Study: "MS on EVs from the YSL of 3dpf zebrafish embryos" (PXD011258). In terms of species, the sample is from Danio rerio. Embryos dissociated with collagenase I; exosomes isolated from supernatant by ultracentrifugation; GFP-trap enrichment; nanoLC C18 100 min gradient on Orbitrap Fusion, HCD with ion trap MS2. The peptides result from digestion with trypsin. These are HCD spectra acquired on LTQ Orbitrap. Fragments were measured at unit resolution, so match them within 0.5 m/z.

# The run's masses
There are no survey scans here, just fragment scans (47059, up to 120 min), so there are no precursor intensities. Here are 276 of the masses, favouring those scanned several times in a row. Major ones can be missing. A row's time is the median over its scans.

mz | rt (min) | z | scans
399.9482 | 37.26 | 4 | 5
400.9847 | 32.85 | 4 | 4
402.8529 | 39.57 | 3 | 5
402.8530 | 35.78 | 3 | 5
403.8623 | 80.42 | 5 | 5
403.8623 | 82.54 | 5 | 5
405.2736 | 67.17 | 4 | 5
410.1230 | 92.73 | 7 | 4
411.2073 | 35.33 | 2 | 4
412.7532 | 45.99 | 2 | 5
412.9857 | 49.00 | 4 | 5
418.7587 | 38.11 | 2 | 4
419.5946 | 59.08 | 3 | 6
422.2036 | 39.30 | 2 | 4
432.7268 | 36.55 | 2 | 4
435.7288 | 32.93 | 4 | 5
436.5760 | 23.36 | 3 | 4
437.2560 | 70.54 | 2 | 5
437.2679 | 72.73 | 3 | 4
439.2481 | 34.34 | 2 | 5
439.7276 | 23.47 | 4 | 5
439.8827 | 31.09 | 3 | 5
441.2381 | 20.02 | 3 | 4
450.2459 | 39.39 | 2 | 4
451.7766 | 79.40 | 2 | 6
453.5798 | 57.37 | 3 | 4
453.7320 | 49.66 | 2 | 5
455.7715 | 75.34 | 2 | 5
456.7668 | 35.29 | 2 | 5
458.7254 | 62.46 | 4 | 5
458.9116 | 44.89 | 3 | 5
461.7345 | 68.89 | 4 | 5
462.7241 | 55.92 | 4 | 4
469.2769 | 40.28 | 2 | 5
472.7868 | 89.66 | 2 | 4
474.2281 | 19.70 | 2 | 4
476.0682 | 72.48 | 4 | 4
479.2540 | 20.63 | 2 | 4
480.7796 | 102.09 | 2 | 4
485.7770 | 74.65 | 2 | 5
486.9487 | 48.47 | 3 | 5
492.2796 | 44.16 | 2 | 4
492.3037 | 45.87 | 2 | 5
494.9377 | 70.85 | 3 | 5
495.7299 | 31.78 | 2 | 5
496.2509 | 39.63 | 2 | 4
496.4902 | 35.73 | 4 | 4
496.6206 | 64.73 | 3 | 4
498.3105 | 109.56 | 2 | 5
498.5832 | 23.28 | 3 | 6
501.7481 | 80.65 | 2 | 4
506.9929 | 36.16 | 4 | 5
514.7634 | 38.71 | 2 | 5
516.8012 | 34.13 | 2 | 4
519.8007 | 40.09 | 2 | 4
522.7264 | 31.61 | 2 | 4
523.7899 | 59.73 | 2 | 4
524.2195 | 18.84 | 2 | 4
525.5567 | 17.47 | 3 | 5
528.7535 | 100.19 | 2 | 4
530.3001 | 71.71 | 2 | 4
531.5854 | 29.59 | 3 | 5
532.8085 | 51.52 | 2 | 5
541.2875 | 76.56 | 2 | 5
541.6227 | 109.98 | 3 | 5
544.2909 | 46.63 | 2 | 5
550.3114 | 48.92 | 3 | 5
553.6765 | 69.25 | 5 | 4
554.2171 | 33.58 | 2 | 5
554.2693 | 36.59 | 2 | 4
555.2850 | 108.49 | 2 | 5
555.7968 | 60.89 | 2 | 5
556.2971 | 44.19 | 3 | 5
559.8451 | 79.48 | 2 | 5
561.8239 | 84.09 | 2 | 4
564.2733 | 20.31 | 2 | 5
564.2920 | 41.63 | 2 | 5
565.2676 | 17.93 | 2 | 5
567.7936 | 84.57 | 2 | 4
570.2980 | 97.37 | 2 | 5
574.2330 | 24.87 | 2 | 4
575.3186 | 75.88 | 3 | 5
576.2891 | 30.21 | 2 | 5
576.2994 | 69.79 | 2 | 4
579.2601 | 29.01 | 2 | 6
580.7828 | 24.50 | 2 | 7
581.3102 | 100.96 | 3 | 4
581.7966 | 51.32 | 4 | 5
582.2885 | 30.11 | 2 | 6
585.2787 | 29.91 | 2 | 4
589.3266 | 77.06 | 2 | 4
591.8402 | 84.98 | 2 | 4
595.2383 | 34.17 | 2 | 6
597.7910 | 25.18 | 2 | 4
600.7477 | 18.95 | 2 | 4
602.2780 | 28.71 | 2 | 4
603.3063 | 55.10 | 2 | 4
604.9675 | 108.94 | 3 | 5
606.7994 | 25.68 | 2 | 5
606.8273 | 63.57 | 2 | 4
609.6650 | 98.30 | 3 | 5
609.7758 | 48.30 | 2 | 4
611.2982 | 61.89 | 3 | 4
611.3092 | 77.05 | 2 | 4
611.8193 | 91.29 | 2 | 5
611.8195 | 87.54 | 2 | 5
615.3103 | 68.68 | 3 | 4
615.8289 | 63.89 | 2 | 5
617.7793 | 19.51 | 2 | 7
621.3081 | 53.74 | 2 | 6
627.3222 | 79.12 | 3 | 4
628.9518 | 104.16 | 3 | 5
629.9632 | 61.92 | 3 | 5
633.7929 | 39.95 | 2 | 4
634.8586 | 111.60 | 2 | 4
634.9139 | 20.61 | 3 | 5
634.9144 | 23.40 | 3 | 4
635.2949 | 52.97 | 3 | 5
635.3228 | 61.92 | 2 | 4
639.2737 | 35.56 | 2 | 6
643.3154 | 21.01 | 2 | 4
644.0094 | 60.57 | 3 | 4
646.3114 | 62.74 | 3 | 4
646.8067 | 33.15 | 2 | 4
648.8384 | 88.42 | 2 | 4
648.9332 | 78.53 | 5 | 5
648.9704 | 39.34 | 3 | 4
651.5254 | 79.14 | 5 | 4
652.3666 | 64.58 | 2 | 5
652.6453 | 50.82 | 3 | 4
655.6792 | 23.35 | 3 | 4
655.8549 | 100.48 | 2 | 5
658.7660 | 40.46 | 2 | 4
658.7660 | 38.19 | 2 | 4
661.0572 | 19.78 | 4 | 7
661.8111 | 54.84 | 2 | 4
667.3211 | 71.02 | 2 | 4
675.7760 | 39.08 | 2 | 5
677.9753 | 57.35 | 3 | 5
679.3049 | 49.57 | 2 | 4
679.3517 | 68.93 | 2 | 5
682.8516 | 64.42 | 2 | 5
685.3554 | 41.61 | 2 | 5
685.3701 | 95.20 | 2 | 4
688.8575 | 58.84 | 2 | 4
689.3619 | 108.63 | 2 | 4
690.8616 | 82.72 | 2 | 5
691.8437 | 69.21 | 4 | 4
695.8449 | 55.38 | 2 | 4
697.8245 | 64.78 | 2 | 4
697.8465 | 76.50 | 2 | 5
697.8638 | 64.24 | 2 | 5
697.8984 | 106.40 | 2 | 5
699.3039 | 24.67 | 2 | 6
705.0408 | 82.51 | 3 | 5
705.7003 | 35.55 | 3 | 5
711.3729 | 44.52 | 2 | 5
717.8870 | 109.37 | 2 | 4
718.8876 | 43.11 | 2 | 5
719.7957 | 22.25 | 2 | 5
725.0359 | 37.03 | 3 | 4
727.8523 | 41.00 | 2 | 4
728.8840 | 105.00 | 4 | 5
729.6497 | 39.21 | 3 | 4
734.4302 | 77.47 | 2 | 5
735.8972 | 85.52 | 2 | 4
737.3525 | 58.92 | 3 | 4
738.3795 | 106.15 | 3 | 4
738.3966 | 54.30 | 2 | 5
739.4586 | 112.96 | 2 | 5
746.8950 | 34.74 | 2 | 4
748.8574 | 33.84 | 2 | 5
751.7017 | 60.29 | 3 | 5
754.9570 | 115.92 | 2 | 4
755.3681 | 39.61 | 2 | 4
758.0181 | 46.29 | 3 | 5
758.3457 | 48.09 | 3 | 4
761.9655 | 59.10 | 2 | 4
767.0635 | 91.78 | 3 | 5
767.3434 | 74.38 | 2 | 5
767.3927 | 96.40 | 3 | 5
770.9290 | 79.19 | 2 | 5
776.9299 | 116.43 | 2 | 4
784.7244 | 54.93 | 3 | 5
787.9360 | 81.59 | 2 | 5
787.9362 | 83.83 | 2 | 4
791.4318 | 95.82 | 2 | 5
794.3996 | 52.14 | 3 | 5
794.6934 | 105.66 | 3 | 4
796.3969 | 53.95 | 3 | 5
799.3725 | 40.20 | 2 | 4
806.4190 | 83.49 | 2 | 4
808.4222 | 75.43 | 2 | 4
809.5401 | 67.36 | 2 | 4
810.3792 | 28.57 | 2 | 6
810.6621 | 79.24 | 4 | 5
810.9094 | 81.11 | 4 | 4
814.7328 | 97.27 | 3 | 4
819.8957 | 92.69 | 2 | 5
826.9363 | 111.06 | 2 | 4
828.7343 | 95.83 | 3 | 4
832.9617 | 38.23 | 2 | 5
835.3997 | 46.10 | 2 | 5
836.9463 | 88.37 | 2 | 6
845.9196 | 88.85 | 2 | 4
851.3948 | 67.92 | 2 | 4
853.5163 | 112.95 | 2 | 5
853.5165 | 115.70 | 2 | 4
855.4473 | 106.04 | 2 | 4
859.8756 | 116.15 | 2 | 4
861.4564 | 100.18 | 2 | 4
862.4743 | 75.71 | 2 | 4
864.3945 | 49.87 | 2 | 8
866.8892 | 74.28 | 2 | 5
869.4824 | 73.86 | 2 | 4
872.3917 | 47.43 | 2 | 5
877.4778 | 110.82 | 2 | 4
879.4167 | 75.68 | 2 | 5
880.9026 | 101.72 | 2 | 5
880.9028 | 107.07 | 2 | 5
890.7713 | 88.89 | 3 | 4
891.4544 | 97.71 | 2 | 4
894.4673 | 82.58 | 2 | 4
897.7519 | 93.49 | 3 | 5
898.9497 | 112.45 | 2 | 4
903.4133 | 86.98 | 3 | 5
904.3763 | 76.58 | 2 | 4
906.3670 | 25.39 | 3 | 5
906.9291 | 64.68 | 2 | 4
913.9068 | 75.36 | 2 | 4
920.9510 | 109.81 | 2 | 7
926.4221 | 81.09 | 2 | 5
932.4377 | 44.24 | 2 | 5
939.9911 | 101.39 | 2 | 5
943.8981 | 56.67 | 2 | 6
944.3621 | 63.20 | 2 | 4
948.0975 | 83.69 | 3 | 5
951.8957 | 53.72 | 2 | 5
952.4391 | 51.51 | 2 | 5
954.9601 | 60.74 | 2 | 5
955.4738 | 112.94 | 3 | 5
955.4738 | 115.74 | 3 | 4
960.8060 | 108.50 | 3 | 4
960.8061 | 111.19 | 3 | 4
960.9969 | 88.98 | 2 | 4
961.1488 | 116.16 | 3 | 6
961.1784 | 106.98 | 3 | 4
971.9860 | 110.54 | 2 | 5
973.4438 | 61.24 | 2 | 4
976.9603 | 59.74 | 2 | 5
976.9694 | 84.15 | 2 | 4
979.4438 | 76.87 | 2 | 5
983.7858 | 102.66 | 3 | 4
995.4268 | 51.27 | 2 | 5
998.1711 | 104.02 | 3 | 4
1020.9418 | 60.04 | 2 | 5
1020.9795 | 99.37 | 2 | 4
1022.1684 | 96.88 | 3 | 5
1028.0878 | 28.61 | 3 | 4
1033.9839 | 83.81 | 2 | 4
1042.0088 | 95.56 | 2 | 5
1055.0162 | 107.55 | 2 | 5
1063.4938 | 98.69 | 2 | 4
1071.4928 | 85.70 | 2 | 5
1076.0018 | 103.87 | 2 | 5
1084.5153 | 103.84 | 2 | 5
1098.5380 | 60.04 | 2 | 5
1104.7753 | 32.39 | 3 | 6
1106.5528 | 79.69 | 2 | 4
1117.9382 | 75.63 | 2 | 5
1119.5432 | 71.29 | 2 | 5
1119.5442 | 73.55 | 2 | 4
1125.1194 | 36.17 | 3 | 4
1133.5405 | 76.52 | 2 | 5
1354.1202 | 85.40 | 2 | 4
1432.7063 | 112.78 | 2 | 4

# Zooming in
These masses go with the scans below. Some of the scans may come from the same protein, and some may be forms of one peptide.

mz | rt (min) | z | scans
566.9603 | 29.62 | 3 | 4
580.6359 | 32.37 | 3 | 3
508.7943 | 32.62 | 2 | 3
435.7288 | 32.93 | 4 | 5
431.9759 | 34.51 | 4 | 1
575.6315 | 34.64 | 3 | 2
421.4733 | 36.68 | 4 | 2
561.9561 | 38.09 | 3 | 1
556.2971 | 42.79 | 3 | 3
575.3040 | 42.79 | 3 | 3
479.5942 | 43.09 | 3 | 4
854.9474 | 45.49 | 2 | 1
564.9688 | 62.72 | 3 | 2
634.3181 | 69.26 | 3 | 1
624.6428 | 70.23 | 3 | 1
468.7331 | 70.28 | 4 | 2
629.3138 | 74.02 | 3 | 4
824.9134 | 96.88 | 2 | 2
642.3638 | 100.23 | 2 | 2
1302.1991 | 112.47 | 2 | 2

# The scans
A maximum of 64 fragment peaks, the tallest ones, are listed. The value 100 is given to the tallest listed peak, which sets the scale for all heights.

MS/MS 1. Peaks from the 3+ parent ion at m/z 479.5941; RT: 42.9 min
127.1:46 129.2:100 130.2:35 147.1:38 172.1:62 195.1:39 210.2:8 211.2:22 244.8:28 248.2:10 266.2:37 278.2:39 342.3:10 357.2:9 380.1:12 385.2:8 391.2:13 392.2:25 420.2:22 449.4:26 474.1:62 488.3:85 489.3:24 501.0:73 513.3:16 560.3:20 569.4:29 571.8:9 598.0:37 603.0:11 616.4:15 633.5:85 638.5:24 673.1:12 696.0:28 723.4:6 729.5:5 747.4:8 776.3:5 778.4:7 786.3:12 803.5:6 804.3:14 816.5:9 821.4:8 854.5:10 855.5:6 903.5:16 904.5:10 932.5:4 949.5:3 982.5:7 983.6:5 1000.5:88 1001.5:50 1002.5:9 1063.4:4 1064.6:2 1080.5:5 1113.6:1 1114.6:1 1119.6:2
What it could be:
- GNAGHPSSLKPIMK [99%]
Fragment matches: 147.1 = y(1); 278.2 = y(2); 391.2 = y(3); 488.3 = y(4); 244.8 = y(4)^2; 616.4 = y(5); 729.5 = y(6); 816.5 = y(7); 903.5 = y(8); 1000.5 = y(9); 501.0 = y(9)^2; 569.4 = y(10)^2; 380.1 = y(10)^3; 598.0 = y(11)^2; 633.5 = y(12)^2; 172.1 = b(2); 821.4 = b(9); 949.5 = b(10); 129.2 = y(1)-H2O; 982.5 = y(9)-H2O; 1119.6 = y(10)-H2O; 560.3 = y(10)-H2O^2; 420.2 = b(5)-NH3; 803.5 = b(9)-H2O; 804.3 = b(9)-NH3; 932.5 = b(10)-NH3; 489.3 = y(4) M+1; 904.5 = y(8) M+1; 983.6 = y(9)-H2O M+1; 1001.5 = y(9) M+1

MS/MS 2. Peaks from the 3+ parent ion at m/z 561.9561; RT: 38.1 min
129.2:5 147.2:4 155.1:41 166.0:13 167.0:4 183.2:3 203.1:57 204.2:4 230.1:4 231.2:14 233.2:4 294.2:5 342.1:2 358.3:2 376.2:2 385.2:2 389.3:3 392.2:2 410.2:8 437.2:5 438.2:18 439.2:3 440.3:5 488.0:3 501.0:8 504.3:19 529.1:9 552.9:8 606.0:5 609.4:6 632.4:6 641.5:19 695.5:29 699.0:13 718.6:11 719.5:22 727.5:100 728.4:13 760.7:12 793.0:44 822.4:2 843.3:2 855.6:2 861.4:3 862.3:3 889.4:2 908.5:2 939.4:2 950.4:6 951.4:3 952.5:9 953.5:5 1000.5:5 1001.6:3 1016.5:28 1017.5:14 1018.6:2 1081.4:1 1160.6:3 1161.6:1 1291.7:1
What it could be:
- VMGN[Deamidated]AGHPSSLKPIM[Oxidation]K [90%]
Fragment matches: 147.2 = y(1); 294.2 = y(2); 504.3 = y(4); 632.4 = y(5); 1016.5 = y(9); 606.0 = y(11)^2; 641.5 = y(12)^2; 699.0 = y(13)^2; 793.0 = y(15)^2; 529.1 = y(15)^3; 231.2 = b(2); 939.4 = b(10); 129.2 = y(1)-H2O; 389.3 = y(3)-H2O; 718.6 = y(14)-H2O^2; 203.1 = a(2); 727.5 = y(14)^2 or y(6)-H2O; 760.7 = b(15)-H2O^2 or b(15)-NH3^2; 1017.5 = y(9) M+1

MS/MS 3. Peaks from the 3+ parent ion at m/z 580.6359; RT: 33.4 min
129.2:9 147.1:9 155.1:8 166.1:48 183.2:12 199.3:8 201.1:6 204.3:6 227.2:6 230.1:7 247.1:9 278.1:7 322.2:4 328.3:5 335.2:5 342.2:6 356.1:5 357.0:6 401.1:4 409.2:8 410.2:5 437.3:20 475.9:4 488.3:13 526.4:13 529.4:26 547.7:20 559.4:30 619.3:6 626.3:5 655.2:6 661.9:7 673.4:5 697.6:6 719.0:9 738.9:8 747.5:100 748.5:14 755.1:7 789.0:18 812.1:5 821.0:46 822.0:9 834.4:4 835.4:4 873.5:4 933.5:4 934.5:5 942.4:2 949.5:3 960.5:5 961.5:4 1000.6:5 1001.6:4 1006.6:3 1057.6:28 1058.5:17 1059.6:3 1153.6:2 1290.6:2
Against scan 2, this peptide measures about 56.04 Da heavier. Recurring here: scan 2's y(1). Moved by the same mass, divided by the ion's charge: that scan's y(15)^2 to 821.0, y(15)^3 to 547.7.
What it could be:
- VM[Oxidation]GNAGHPSSLK[Carbamidomethyl]PIMK [90%]
Fragment matches: 147.1 = y(1); 278.1 = y(2); 488.3 = y(4); 673.4 = y(5); 873.5 = y(7); 437.3 = y(7)^2; 960.5 = y(8); 1057.6 = y(9); 529.4 = y(9)^2; 626.3 = y(11)^2; 661.9 = y(12)^2; 719.0 = y(13)^2; 747.5 = y(14)^2; 821.0 = y(15)^2; 547.7 = y(15)^3; 247.1 = b(2); 342.2 = b(7)^2; 129.2 = y(1)-H2O; 401.1 = b(4)-NH3; 961.5 = y(8) M+1; 1058.5 = y(9) M+1

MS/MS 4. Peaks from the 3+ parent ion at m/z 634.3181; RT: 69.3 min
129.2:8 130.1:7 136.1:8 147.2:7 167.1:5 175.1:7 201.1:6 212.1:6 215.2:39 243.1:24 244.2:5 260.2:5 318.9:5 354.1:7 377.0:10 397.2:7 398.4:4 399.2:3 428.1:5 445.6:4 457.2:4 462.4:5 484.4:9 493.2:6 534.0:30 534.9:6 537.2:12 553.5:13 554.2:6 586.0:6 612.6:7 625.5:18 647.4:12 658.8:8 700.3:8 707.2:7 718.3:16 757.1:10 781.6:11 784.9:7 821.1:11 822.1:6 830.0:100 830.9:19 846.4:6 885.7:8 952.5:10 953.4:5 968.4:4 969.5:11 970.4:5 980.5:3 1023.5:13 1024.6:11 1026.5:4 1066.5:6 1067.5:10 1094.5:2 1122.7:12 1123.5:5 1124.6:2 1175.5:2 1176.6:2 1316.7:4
What it could be:
- IEPNMH[Carbamidomethyl]VASFAYSHIK [85%]
- IEPNM[Carbamidomethyl]HVASFAYSHIK [5%]
Positional isomers that this scan does not fully resolve.
Fragment matches (top candidate): 147.2 = y(1); 260.2 = y(2); 397.2 = y(3); 484.4 = y(4); 647.4 = y(5); 718.3 = y(6); 952.5 = y(8); 1023.5 = y(9); 1122.7 = y(10); 1316.7 = y(11); 658.8 = y(11)^2; 781.6 = y(13)^2; 830.0 = y(14)^2; 243.1 = b(2); 129.2 = y(1)-H2O; 215.2 = a(2); 821.1 = y(14)-H2O^2 or b(14)^2; 885.7 = y(15)-H2O^2 or y(15)-NH3^2; 136.1 = imm Y; 953.4 = y(8) M+1; 1024.6 = y(9) M+1; 1123.5 = y(10) M+1

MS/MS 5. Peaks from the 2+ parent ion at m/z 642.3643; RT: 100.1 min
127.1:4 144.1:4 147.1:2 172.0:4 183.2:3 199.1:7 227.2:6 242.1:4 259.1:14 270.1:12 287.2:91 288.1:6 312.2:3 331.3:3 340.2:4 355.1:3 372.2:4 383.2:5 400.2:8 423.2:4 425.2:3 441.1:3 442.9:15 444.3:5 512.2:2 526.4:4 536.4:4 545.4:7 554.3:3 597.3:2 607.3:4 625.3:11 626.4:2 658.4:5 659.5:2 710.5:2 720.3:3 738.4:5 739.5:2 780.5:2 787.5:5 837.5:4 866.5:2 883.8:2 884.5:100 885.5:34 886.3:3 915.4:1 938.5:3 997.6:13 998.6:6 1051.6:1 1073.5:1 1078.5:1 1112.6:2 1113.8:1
What it could be:
- [Carbamidomethyl]-NDIPEITLALK [80%]
Fragment matches: 147.1 = y(1); 331.3 = y(3); 444.3 = y(4); 545.4 = y(5); 658.4 = y(6); 787.5 = y(7); 884.5 = y(8); 442.9 = y(8)^2; 997.6 = y(9); 1112.6 = y(10); 172.0 = b(1); 287.2 = b(2); 400.2 = b(3); 242.1 = y(2)-H2O; 866.5 = y(8)-H2O; 270.1 = b(2)-NH3; 383.2 = b(3)-NH3; 144.1 = a(1); 259.1 = a(2); 372.2 = a(3); 659.5 = y(6) M+1; 885.5 = y(8) M+1; 998.6 = y(9) M+1; 1113.8 = y(10) M+1

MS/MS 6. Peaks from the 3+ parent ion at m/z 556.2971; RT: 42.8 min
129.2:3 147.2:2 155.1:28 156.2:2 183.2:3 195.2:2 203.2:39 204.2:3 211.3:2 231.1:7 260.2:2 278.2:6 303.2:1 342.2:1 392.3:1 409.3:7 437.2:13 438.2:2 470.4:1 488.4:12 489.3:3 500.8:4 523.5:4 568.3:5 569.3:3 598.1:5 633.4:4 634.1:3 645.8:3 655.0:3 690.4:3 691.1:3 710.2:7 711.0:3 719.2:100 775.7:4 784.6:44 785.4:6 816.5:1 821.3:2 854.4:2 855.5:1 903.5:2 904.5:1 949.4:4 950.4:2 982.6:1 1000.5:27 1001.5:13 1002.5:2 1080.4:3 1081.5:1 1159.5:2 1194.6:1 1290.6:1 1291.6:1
Relative to scan 3, this peptide measures about 73.02 Da lighter. The peaks in common include scan 3's y(1), y(2) and y(4). Moved by the same mass, divided by the ion's charge: that scan's y(15)^2 to 784.6, y(15)^3 to 523.5.
What it could be:
- VMGNAGHPSSLKPIMK [99%]
Fragment matches: 147.2 = y(1); 278.2 = y(2); 488.4 = y(4); 1000.5 = y(9); 500.8 = y(9)^2; 1194.6 = y(11); 598.1 = y(11)^2; 633.4 = y(12)^2; 690.4 = y(13)^2; 719.2 = y(14)^2; 784.6 = y(15)^2; 523.5 = y(15)^3; 231.1 = b(2); 129.2 = y(1)-H2O; 203.2 = a(2); 489.3 = y(4) M+1; 1001.5 = y(9) M+1

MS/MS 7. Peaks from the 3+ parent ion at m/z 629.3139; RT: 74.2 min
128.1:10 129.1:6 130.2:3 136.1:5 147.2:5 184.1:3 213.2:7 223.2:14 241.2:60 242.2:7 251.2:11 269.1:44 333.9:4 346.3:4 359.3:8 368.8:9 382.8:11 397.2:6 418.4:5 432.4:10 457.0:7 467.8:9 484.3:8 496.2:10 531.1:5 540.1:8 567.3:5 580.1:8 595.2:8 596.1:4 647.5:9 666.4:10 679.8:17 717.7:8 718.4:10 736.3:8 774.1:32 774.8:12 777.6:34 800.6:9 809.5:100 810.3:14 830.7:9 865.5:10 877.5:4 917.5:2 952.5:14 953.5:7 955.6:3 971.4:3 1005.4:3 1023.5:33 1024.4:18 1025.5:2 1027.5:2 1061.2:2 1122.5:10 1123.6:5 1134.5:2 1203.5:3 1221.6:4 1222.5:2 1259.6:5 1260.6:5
Against scan 4, the neutral mass is about 15.01 Da lighter. Shared peaks include that scan's y(1), y(3), y(4), y(5), y(6), y(8), y(9) and y(10).
What it could be:
- [Delta:H(2)C(2)]-IEPNM[Oxidation]HVASFAYSHIK [60%]
- [Delta:H(2)C(2)]-IEP[Oxidation]NMHVASFAYSHIK [20%]
Positional isomers that this scan does not fully resolve.
Fragment matches (top candidate): 147.2 = y(1); 397.2 = y(3); 484.3 = y(4); 647.5 = y(5); 718.4 = y(6); 865.5 = y(7); 952.5 = y(8); 1023.5 = y(9); 1122.5 = y(10); 1259.6 = y(11); 809.5 = y(14)^2; 540.1 = y(14)^3; 269.1 = b(2); 382.8 = b(6)^2; 432.4 = b(7)^2; 800.6 = y(14)-H2O^2; 251.2 = b(2)-H2O; 917.5 = b(8)-NH3; 1221.6 = b(11)-H2O; 241.2 = a(2); 467.8 = b(8)^2 or y(8)-H2O^2; 736.3 = b(13)-H2O^2 or a(6); 136.1 = imm Y; 953.5 = y(8) M+1; 1024.4 = y(9) M+1; 1123.6 = y(10) M+1; 1260.6 = y(11) M+1

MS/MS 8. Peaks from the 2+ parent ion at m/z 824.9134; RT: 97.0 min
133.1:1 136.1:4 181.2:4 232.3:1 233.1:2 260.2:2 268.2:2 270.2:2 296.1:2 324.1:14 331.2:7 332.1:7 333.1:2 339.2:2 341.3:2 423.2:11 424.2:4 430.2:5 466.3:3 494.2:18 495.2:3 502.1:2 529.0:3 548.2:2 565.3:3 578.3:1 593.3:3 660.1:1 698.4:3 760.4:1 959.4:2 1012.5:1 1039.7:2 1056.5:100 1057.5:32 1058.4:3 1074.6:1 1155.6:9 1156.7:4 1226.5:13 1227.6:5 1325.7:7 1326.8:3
What it could be:
- YC[Carbamidomethyl]VAVPTC[Carbamidomethyl]PAELLR [99%]
Fragment matches: 698.4 = y(6); 430.2 = y(7)^2; 1056.5 = y(9); 529.0 = y(9)^2; 1155.6 = y(10); 1226.5 = y(11); 1325.7 = y(12); 324.1 = b(2); 423.2 = b(3); 494.2 = b(4); 593.3 = b(5); 270.2 = y(2)-H2O; 296.1 = a(2); 466.3 = a(4); 565.3 = a(5); 424.2 = b(3) M+1; 495.2 = b(4) M+1; 1057.5 = y(9) M+1; 1156.7 = y(10) M+1; 1227.6 = y(11) M+1; 1326.8 = y(12) M+1

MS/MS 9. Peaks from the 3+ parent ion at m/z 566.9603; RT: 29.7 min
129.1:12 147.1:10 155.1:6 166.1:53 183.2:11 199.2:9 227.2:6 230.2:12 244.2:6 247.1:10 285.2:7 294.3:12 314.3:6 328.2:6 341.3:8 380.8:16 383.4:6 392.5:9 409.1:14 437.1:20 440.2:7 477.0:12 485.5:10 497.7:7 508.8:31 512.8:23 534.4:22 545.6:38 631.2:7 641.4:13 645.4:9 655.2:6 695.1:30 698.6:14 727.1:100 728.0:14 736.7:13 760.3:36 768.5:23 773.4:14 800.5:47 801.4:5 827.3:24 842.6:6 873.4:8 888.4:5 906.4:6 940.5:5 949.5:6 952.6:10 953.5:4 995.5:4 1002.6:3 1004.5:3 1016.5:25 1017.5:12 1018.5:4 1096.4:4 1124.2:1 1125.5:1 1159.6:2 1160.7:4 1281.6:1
Compared with scan 3, the neutral mass is about 41.03 Da lighter. Shared peaks include scan 3's b(2) and y(1). Shifted by that mass, divided by the ion's charge: scan 3's y(9) to 1016.5, y(9)^2 to 508.8, y(12)^2 to 641.4, y(13)^2 to 698.6, y(14)^2 to 727.1.
What it could be:
- VM[Oxidation]GNAGHPSSLKPIM[Oxidation]K [70%]
Fragment matches: 147.1 = y(1); 294.3 = y(2); 1016.5 = y(9); 508.8 = y(9)^2; 1281.6 = y(12); 641.4 = y(12)^2; 698.6 = y(13)^2; 727.1 = y(14)^2; 800.5 = y(15)^2; 247.1 = b(2); 534.4 = b(11)^2; 129.1 = y(1)-H2O; 1017.5 = y(9) M+1

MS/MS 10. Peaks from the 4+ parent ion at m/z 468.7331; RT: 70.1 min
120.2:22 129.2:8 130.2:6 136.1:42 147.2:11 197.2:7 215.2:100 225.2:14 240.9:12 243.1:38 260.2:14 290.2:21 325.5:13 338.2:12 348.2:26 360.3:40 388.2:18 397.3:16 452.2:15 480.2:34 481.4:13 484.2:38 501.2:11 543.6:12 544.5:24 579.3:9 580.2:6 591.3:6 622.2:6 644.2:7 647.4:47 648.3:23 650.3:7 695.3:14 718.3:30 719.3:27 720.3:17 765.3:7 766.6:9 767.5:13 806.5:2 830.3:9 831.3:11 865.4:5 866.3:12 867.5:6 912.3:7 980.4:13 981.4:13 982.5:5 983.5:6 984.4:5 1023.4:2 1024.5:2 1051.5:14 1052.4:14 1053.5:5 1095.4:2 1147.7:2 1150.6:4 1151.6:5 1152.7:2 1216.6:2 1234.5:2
Compared with scan 4, this peptide measures about 29.03 Da lighter. Shared peaks include that scan's b(2), y(1), y(2), y(3), y(4), y(5) and y(6). Moved by the same mass, divided by the ion's charge: that scan's y(11)^2 to 644.2.
What it could be:
- IEPNMHVAS[Formyl]FAYSHIK [90%]
Fragment matches: 147.2 = y(1); 260.2 = y(2); 397.3 = y(3); 484.2 = y(4); 647.4 = y(5); 718.3 = y(6); 865.4 = y(7); 980.4 = y(8); 1051.5 = y(9); 1150.6 = y(10); 644.2 = y(11)^2; 243.1 = b(2); 695.3 = b(12)^2; 129.2 = y(1)-H2O; 806.5 = y(14)-H2O^2; 225.2 = b(2)-H2O; 215.2 = a(2); 120.2 = imm F; 136.1 = imm Y; 648.3 = y(5) M+1

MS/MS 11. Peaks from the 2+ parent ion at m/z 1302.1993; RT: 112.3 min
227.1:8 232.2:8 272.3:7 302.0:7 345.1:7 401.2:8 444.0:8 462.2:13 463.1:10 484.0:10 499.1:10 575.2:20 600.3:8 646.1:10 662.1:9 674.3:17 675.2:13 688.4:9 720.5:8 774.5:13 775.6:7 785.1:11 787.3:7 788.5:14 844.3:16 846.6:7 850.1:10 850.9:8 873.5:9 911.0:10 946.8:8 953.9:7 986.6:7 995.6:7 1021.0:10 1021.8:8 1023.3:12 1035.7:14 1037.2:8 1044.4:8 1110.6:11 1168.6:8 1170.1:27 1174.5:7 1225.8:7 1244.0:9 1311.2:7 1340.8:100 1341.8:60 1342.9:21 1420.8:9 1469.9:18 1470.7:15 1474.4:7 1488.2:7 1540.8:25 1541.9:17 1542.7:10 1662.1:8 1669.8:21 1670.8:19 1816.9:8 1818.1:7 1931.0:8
What it could be:
- MVAC[Carbamidomethyl]IVLFEAEPSVALVSSLAGALR [99%]
Fragment matches: 600.3 = y(6); 774.5 = y(8); 873.5 = y(9); 986.6 = y(10); 1340.8 = y(14); 1469.9 = y(15); 1540.8 = y(16); 1669.8 = y(17); 1816.9 = y(18); 302.0 = b(3); 462.2 = b(4); 575.2 = b(5); 674.3 = b(6); 787.3 = b(7); 1225.8 = y(13)-H2O; 444.0 = b(4)-H2O; 775.6 = y(8) M+1; 1341.8 = y(14) M+1; 1470.7 = y(15) M+1; 1541.9 = y(16) M+1; 1670.8 = y(17) M+1; 1818.1 = y(18) M+1

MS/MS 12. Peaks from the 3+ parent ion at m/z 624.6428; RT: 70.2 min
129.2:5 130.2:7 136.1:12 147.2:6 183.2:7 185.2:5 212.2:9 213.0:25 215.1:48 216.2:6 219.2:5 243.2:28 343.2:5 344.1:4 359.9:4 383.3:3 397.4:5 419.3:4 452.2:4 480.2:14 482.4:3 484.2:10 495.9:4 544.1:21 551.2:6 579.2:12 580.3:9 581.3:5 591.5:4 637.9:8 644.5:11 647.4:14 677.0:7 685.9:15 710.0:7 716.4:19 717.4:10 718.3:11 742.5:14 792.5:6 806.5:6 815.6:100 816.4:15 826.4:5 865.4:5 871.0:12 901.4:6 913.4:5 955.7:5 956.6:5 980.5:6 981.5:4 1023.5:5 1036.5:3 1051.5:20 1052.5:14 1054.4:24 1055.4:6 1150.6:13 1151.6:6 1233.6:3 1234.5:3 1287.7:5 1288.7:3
Same neutral mass as scan 10, at another charge and at about the same time. The peaks in common include that scan's y(4), y(5), y(6), y(7), y(8), y(9), y(10) and y(11)^2.
What it could be:
- IEPNMHVAS[Formyl]FAYSHIK [90%]
Fragment matches: 147.2 = y(1); 397.4 = y(3); 484.2 = y(4); 647.4 = y(5); 718.3 = y(6); 865.4 = y(7); 980.5 = y(8); 1051.5 = y(9); 1150.6 = y(10); 1287.7 = y(11); 644.5 = y(11)^2; 710.0 = y(12)^2; 815.6 = y(14)^2; 544.1 = y(14)^3; 129.2 = y(1)-H2O; 871.0 = y(15)-H2O^2; 685.9 = b(12)-H2O^2; 215.1 = a(2); 243.2 = b(2) or y(2)-NH3; 136.1 = imm Y; 981.5 = y(8) M+1; 1052.5 = y(9) M+1; 1151.6 = y(10) M+1; 1288.7 = y(11) M+1

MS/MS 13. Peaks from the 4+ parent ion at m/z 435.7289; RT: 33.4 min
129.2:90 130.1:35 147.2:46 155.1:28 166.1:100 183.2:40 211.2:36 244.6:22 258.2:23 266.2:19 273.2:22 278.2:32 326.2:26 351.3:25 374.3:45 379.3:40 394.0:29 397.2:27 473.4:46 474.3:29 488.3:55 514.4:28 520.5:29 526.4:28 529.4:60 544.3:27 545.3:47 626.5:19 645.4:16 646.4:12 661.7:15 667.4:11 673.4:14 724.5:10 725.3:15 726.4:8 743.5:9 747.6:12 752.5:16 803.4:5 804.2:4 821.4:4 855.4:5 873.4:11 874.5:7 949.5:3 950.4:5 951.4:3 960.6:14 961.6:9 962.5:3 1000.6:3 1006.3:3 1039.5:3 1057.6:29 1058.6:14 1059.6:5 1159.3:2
What it could be: no reliable match

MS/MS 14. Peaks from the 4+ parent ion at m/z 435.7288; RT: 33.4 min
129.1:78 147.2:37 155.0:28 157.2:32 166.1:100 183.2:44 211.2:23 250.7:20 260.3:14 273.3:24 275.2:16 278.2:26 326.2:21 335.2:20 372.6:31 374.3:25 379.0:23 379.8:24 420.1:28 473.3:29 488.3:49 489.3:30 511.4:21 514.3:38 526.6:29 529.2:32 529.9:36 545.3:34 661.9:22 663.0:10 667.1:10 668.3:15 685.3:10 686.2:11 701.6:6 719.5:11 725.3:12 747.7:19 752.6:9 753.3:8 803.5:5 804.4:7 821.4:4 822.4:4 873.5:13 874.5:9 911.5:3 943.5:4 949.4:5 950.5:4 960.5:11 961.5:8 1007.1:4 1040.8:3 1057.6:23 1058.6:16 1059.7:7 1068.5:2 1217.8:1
The same neutral mass as scan 3, in a different charge state and at about the same time. The peaks in common include that scan's y(2), y(4), y(7), y(8), y(9), y(12)^2, y(14)^2 and y(15)^2.
What it could be:
- VM[Oxidation]GNAGHPSSLK[Carbamidomethyl]PIMK [60%]
- VM[Oxidation]GNAGHPSSLKPIM[Carbamidomethyl]K [10%]
Positional isomers that this scan does not fully resolve.
Fragment matches (top candidate): 147.2 = y(1); 278.2 = y(2); 488.3 = y(4); 873.5 = y(7); 960.5 = y(8); 1057.6 = y(9); 661.9 = y(12)^2; 747.7 = y(14)^2; 821.4 = y(15)^2; 129.1 = y(1)-H2O; 374.3 = y(3)-NH3; 943.5 = y(8)-NH3; 529.2 = y(9)^2 or b(6)-NH3; 874.5 = y(7) M+1; 961.5 = y(8) M+1; 1058.6 = y(9) M+1

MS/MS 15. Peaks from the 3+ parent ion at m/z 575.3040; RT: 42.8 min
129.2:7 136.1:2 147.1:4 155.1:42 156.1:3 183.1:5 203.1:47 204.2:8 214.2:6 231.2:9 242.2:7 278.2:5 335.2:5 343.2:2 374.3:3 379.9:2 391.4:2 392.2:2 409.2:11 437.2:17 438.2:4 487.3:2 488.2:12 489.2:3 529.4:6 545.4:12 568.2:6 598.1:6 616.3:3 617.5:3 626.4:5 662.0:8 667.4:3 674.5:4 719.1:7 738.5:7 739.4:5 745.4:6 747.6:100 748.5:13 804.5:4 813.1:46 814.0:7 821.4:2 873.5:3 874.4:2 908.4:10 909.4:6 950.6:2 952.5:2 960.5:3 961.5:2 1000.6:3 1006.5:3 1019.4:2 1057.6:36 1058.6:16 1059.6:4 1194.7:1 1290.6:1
Relative to scan 6, this peptide measures about 57.02 Da heavier. The peaks in common include that scan's b(2), y(1), y(2) and y(4). Moved by the same mass, divided by the ion's charge: that scan's y(9) to 1057.6, y(9)^2 to 529.4, y(11)^2 to 626.4, y(12)^2 to 662.0, y(13)^2 to 719.1.
What it could be:
- VMGNAGHPSSLK[Carbamidomethyl]PIMK [50%]
- VMGNAGHPSSLKPIM[Carbamidomethyl]K [5%]
Positional isomers that this scan does not fully resolve.
Fragment matches (top candidate): 147.1 = y(1); 278.2 = y(2); 488.2 = y(4); 873.5 = y(7); 437.2 = y(7)^2; 960.5 = y(8); 1057.6 = y(9); 529.4 = y(9)^2; 1194.7 = y(10); 598.1 = y(10)^2; 626.4 = y(11)^2; 662.0 = y(12)^2; 719.1 = y(13)^2; 747.6 = y(14)^2; 813.1 = y(15)^2; 231.2 = b(2); 203.1 = a(2); 489.2 = y(4) M+1; 874.4 = y(7) M+1; 961.5 = y(8) M+1; 1058.6 = y(9) M+1

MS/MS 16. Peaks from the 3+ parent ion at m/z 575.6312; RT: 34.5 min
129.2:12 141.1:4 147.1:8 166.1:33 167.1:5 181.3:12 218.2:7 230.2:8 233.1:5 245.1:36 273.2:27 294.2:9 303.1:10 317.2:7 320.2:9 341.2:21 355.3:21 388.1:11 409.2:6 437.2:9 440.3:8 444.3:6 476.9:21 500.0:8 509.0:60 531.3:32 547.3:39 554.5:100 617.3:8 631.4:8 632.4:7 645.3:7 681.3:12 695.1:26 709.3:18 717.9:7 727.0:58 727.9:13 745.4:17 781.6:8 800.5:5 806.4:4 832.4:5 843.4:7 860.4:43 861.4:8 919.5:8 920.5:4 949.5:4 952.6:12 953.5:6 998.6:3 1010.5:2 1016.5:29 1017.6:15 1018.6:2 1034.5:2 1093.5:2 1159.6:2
Relative to scan 2, the neutral mass is about 41.03 Da heavier. The peaks in common include that scan's y(1), y(2) and y(9).
What it could be:
- [Acetyl]-VMGNAGHPSSLKPIM[Oxidation]K [85%]
Fragment matches: 147.1 = y(1); 294.2 = y(2); 745.4 = y(6); 832.4 = y(7); 919.5 = y(8); 1016.5 = y(9); 509.0 = y(9)^2; 727.0 = y(14)^2; 273.2 = b(2); 444.3 = b(4); 709.3 = b(7); 355.3 = b(7)^2; 806.4 = b(8); 1093.5 = b(11); 547.3 = b(11)^2; 440.3 = b(13)^3; 129.2 = y(1)-H2O; 998.6 = y(9)-H2O; 500.0 = y(9)-H2O^2; 717.9 = y(14)-H2O^2; 245.1 = a(2); 681.3 = a(7); 920.5 = y(8) M+1; 1017.6 = y(9) M+1

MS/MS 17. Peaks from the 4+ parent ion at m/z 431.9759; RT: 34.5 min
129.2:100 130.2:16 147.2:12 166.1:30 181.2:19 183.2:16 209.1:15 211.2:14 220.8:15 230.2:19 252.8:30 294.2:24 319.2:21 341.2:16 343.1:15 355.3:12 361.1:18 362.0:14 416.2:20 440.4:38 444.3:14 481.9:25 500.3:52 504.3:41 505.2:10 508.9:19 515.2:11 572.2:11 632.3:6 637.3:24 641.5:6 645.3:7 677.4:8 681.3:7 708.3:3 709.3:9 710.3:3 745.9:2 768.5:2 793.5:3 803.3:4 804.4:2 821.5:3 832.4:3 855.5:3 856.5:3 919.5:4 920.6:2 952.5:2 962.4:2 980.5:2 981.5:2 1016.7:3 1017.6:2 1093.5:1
The same neutral mass as scan 16, in a different charge state and at about the same time. The peaks in common include that scan's b(11), b(13)^3, y(1), y(2), y(7), y(8), y(9) and y(9)^2.
What it could be:
- [Acetyl]-VMGNAGHPSSLKPIM[Oxidation]K [85%]
Fragment matches: 147.2 = y(1); 294.2 = y(2); 504.3 = y(4); 252.8 = y(4)^2; 632.3 = y(5); 832.4 = y(7); 919.5 = y(8); 1016.7 = y(9); 508.9 = y(9)^2; 641.5 = y(12)^2; 444.3 = b(4); 515.2 = b(5); 572.2 = b(6); 709.3 = b(7); 355.3 = b(7)^2; 980.5 = b(10); 1093.5 = b(11); 440.4 = b(13)^3; 129.2 = y(1)-H2O; 962.4 = b(10)-H2O; 481.9 = b(10)-H2O^2; 416.2 = a(4); 681.3 = a(7); 505.2 = y(4) M+1; 710.3 = b(7) M+1; 920.6 = y(8) M+1; 1017.6 = y(9) M+1

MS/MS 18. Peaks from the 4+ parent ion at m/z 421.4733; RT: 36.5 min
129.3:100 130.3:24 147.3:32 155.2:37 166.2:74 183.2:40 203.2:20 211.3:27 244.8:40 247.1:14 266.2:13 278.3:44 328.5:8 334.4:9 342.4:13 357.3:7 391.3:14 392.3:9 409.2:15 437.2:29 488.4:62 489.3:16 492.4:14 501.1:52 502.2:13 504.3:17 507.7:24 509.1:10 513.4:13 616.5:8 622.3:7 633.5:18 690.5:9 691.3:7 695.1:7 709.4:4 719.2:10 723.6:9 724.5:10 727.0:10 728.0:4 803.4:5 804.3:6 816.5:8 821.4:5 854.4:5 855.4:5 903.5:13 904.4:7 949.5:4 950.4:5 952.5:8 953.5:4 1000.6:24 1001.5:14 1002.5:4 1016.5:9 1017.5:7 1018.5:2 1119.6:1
Against scan 3, the neutral mass is about 57.02 Da lighter. Recurring here: that scan's b(2), b(7)^2, y(1), y(2) and y(4). Moved by the same mass, divided by the ion's charge: scan 3's y(5) to 616.5, y(7) to 816.5, y(8) to 903.5, y(9) to 1000.6, y(9)^2 to 501.1.
What it could be:
- VM[Oxidation]GNAGHPSSLKPIMK [99%]
Fragment matches: 147.3 = y(1); 278.3 = y(2); 391.3 = y(3); 488.4 = y(4); 244.8 = y(4)^2; 616.5 = y(5); 816.5 = y(7); 903.5 = y(8); 1000.6 = y(9); 501.1 = y(9)^2; 334.4 = y(9)^3; 633.5 = y(12)^2; 690.5 = y(13)^2; 719.2 = y(14)^2; 247.1 = b(2); 342.4 = b(7)^2; 513.4 = b(15)^3; 129.3 = y(1)-H2O; 1119.6 = y(10)-H2O; 904.4 = y(8) M+1; 1001.5 = y(9) M+1

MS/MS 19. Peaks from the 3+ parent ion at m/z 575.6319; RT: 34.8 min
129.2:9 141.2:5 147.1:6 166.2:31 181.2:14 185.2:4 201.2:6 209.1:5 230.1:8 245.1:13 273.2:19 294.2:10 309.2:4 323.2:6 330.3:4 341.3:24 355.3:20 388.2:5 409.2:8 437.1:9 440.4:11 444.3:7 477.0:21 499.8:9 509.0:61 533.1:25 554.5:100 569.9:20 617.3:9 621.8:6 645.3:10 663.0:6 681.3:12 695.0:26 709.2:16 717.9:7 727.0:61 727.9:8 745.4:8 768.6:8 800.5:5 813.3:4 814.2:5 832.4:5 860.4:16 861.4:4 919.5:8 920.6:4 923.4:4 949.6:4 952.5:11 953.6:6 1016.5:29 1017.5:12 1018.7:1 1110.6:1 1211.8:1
The same neutral mass as scan 17, in a different charge state and at about the same time. Recurring here: that scan's b(7)^2, b(13)^3, y(1), y(2), y(7), y(8), y(9) and y(9)^2.
What it could be:
- [Acetyl]-VMGNAGHPSSLKPIM[Oxidation]K [85%]
Fragment matches: 147.1 = y(1); 294.2 = y(2); 745.4 = y(6); 832.4 = y(7); 919.5 = y(8); 1016.5 = y(9); 509.0 = y(9)^2; 727.0 = y(14)^2; 273.2 = b(2); 330.3 = b(3); 444.3 = b(4); 709.2 = b(7); 355.3 = b(7)^2; 440.4 = b(13)^3; 129.2 = y(1)-H2O; 499.8 = y(9)-H2O^2; 717.9 = y(14)-H2O^2; 245.1 = a(2); 681.3 = a(7); 569.9 = p-H2O^3; 920.6 = y(8) M+1; 1017.5 = y(9) M+1

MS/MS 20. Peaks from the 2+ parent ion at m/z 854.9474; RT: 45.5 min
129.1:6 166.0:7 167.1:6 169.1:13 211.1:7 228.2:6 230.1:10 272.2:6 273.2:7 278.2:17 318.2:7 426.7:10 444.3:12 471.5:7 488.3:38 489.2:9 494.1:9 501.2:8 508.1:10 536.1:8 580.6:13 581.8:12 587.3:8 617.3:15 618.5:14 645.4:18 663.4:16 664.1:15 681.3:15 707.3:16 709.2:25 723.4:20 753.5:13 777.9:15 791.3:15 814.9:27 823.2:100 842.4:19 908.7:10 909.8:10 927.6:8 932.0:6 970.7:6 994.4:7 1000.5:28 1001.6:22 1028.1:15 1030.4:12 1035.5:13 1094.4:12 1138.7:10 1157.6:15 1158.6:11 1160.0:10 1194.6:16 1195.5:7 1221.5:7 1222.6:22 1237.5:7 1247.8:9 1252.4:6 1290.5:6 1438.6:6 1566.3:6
What it could be:
- [Acetyl]-VMGNAGHPSSLKPIMK [40%]
Fragment matches: 278.2 = y(2); 488.3 = y(4); 1000.5 = y(9); 1194.6 = y(11); 273.2 = b(2); 444.3 = b(4); 709.2 = b(7); 1221.5 = b(12); 129.1 = y(1)-H2O; 681.3 = a(7); 1290.5 = a(13); 489.2 = y(4) M+1; 1001.6 = y(9) M+1; 1195.5 = y(11) M+1

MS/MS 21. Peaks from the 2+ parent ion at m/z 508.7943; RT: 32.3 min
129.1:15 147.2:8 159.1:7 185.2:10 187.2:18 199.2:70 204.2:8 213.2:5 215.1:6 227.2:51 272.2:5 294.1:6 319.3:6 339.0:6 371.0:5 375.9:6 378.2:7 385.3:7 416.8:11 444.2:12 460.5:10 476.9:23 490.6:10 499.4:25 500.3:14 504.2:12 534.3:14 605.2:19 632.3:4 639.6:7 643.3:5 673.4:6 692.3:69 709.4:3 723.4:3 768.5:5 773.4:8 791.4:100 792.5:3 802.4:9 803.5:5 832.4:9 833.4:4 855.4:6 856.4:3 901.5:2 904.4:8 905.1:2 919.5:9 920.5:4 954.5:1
Against scan 2, this peptide measures about 667.27 Da lighter. Recurring here: that scan's y(1), y(2), y(4) and y(5). Moved by the same mass: that scan's b(10) to 272.2 (b(3) here).
What it could be:
- PSSLKPIM[Oxidation]K [99%]
Fragment matches: 147.2 = y(1); 294.1 = y(2); 504.2 = y(4); 632.3 = y(5); 832.4 = y(7); 416.8 = y(7)^2; 919.5 = y(8); 460.5 = y(8)^2; 185.2 = b(2); 272.2 = b(3); 385.3 = b(4); 723.4 = b(7); 129.1 = y(1)-H2O; 901.5 = y(8)-H2O; 833.4 = y(7) M+1; 920.5 = y(8) M+1

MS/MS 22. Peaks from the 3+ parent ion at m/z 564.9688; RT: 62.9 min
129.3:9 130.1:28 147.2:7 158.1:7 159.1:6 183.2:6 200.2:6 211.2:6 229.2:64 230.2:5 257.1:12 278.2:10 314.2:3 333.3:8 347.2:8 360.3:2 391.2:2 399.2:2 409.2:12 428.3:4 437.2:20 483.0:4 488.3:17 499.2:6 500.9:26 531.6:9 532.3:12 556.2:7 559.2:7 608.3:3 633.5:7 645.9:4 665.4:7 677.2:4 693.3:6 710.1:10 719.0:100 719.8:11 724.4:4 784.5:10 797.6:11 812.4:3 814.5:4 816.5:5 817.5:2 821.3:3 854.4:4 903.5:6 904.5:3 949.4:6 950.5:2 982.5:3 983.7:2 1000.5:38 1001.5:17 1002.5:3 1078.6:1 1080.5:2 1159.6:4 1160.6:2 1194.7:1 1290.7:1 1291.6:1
Against scan 6, the neutral mass is about 26.02 Da heavier. Shared peaks include scan 6's y(2), y(4), y(9), y(9)^2, y(11), y(12)^2, y(14)^2 and y(15)^2. Moved by the same mass: scan 6's b(2) to 257.1.
What it could be:
- [Delta:H(2)C(2)]-VMGNAGHPSSLKPIMK [90%]
Fragment matches: 147.2 = y(1); 278.2 = y(2); 391.2 = y(3); 488.3 = y(4); 816.5 = y(7); 409.2 = y(7)^2; 903.5 = y(8); 1000.5 = y(9); 500.9 = y(9)^2; 1194.7 = y(11); 633.5 = y(12)^2; 719.0 = y(14)^2; 784.5 = y(15)^2; 257.1 = b(2); 129.3 = b(2)^2; 314.2 = b(3); 428.3 = b(4); 499.2 = b(5); 556.2 = b(6); 693.3 = b(7); 347.2 = b(7)^2; 483.0 = b(10)^2; 130.1 = y(1)-NH3; 982.5 = y(9)-H2O; 710.1 = y(14)-H2O^2; 229.2 = a(2); 665.4 = a(7); 817.5 = y(7) M+1; 904.5 = y(8) M+1; 983.7 = y(9)-H2O M+1; 1001.5 = y(9) M+1

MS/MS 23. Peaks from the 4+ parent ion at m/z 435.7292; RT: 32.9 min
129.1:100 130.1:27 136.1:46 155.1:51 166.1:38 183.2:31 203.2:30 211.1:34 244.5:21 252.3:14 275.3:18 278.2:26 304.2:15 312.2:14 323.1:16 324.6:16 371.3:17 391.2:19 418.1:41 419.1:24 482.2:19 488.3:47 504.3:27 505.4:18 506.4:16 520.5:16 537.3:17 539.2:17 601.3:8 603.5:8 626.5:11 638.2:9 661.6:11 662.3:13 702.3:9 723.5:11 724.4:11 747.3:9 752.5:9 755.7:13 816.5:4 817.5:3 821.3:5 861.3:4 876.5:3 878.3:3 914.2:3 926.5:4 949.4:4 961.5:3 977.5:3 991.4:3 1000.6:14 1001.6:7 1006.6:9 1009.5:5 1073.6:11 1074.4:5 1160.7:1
Same neutral mass as scan 3, at another charge and at about the same time. A modification may sit on another residue here, which would move the fragments between the two sites. Shared peaks include that scan's y(2), y(4), y(11)^2, y(12)^2, y(14)^2 and y(15)^2.
What it could be:
- VM[Oxidation]GNAGH[Carbamidomethyl]PSSLKPIMK [55%]
- [Carbamidomethyl]-VM[Oxidation]GNAGHPSSLKPIMK [10%]
Positional isomers that this scan does not fully resolve.
Fragment matches (top candidate): 278.2 = y(2); 391.2 = y(3); 488.3 = y(4); 816.5 = y(7); 1000.6 = y(9); 626.5 = y(11)^2; 662.3 = y(12)^2; 747.3 = y(14)^2; 821.3 = y(15)^2; 304.2 = b(3); 418.1 = b(4); 129.1 = y(1)-H2O; 1001.6 = y(9) M+1

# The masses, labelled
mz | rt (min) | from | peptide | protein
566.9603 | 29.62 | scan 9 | VM[Oxidation]GNAGHPSSLKPIM[Oxidation]K (uncertain) | vtg1, if the peptide is right
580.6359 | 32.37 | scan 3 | VM[Oxidation]GNAGHPSSLK[Carbamidomethyl]PIMK | vtg1
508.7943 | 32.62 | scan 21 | PSSLKPIM[Oxidation]K | vtg1
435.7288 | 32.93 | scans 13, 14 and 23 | VM[Oxidation]GNAGHPSSLK[Carbamidomethyl]PIMK (uncertain) | vtg1, if the peptide is right
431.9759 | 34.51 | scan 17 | [Acetyl]-VMGNAGHPSSLKPIM[Oxidation]K | vtg1
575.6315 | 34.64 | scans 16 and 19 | [Acetyl]-VMGNAGHPSSLKPIM[Oxidation]K | vtg1
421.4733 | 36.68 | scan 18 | VM[Oxidation]GNAGHPSSLKPIMK | vtg1
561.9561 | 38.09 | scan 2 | VMGN[Deamidated]AGHPSSLKPIM[Oxidation]K | vtg1
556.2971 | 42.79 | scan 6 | VMGNAGHPSSLKPIMK | vtg1
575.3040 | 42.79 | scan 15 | VMGNAGHPSSLK[Carbamidomethyl]PIMK (uncertain) | vtg1, if the peptide is right
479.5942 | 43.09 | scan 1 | GNAGHPSSLKPIMK | vtg1
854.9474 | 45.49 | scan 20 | [Acetyl]-VMGNAGHPSSLKPIMK (only a guess) | vtg1, if the peptide is right
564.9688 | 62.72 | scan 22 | [Delta:H(2)C(2)]-VMGNAGHPSSLKPIMK | vtg1
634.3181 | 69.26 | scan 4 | IEPNMH[Carbamidomethyl]VASFAYSHIK (site uncertain) | vtg1
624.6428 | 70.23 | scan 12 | IEPNMHVAS[Formyl]FAYSHIK | vtg1
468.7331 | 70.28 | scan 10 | IEPNMHVAS[Formyl]FAYSHIK | vtg1
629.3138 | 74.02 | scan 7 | [Delta:H(2)C(2)]-IEPNM[Oxidation]HVASFAYSHIK (uncertain) | vtg1, if the peptide is right
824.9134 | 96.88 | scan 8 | YC[Carbamidomethyl]VAVPTC[Carbamidomethyl]PAELLR | vtg1
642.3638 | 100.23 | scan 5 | [Carbamidomethyl]-NDIPEITLALK (uncertain) | vtg1, if the peptide is right
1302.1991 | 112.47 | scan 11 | MVAC[Carbamidomethyl]IVLFEAEPSVALVSSLAGALR | vtg1

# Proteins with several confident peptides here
- Scans 1, 2, 3, 4, 6, 8, 10, 11, 12, 16, 17, 18, 19, 21 and 22: 6 peptides of Vitellogenin 1 (vtg1, Q1LWN2). These scans cover residues 446-459, 483-498 and 552-592 of its 1362 residues. Scans 5, 7, 9, 14, 15, 20 and 23 may belong here too.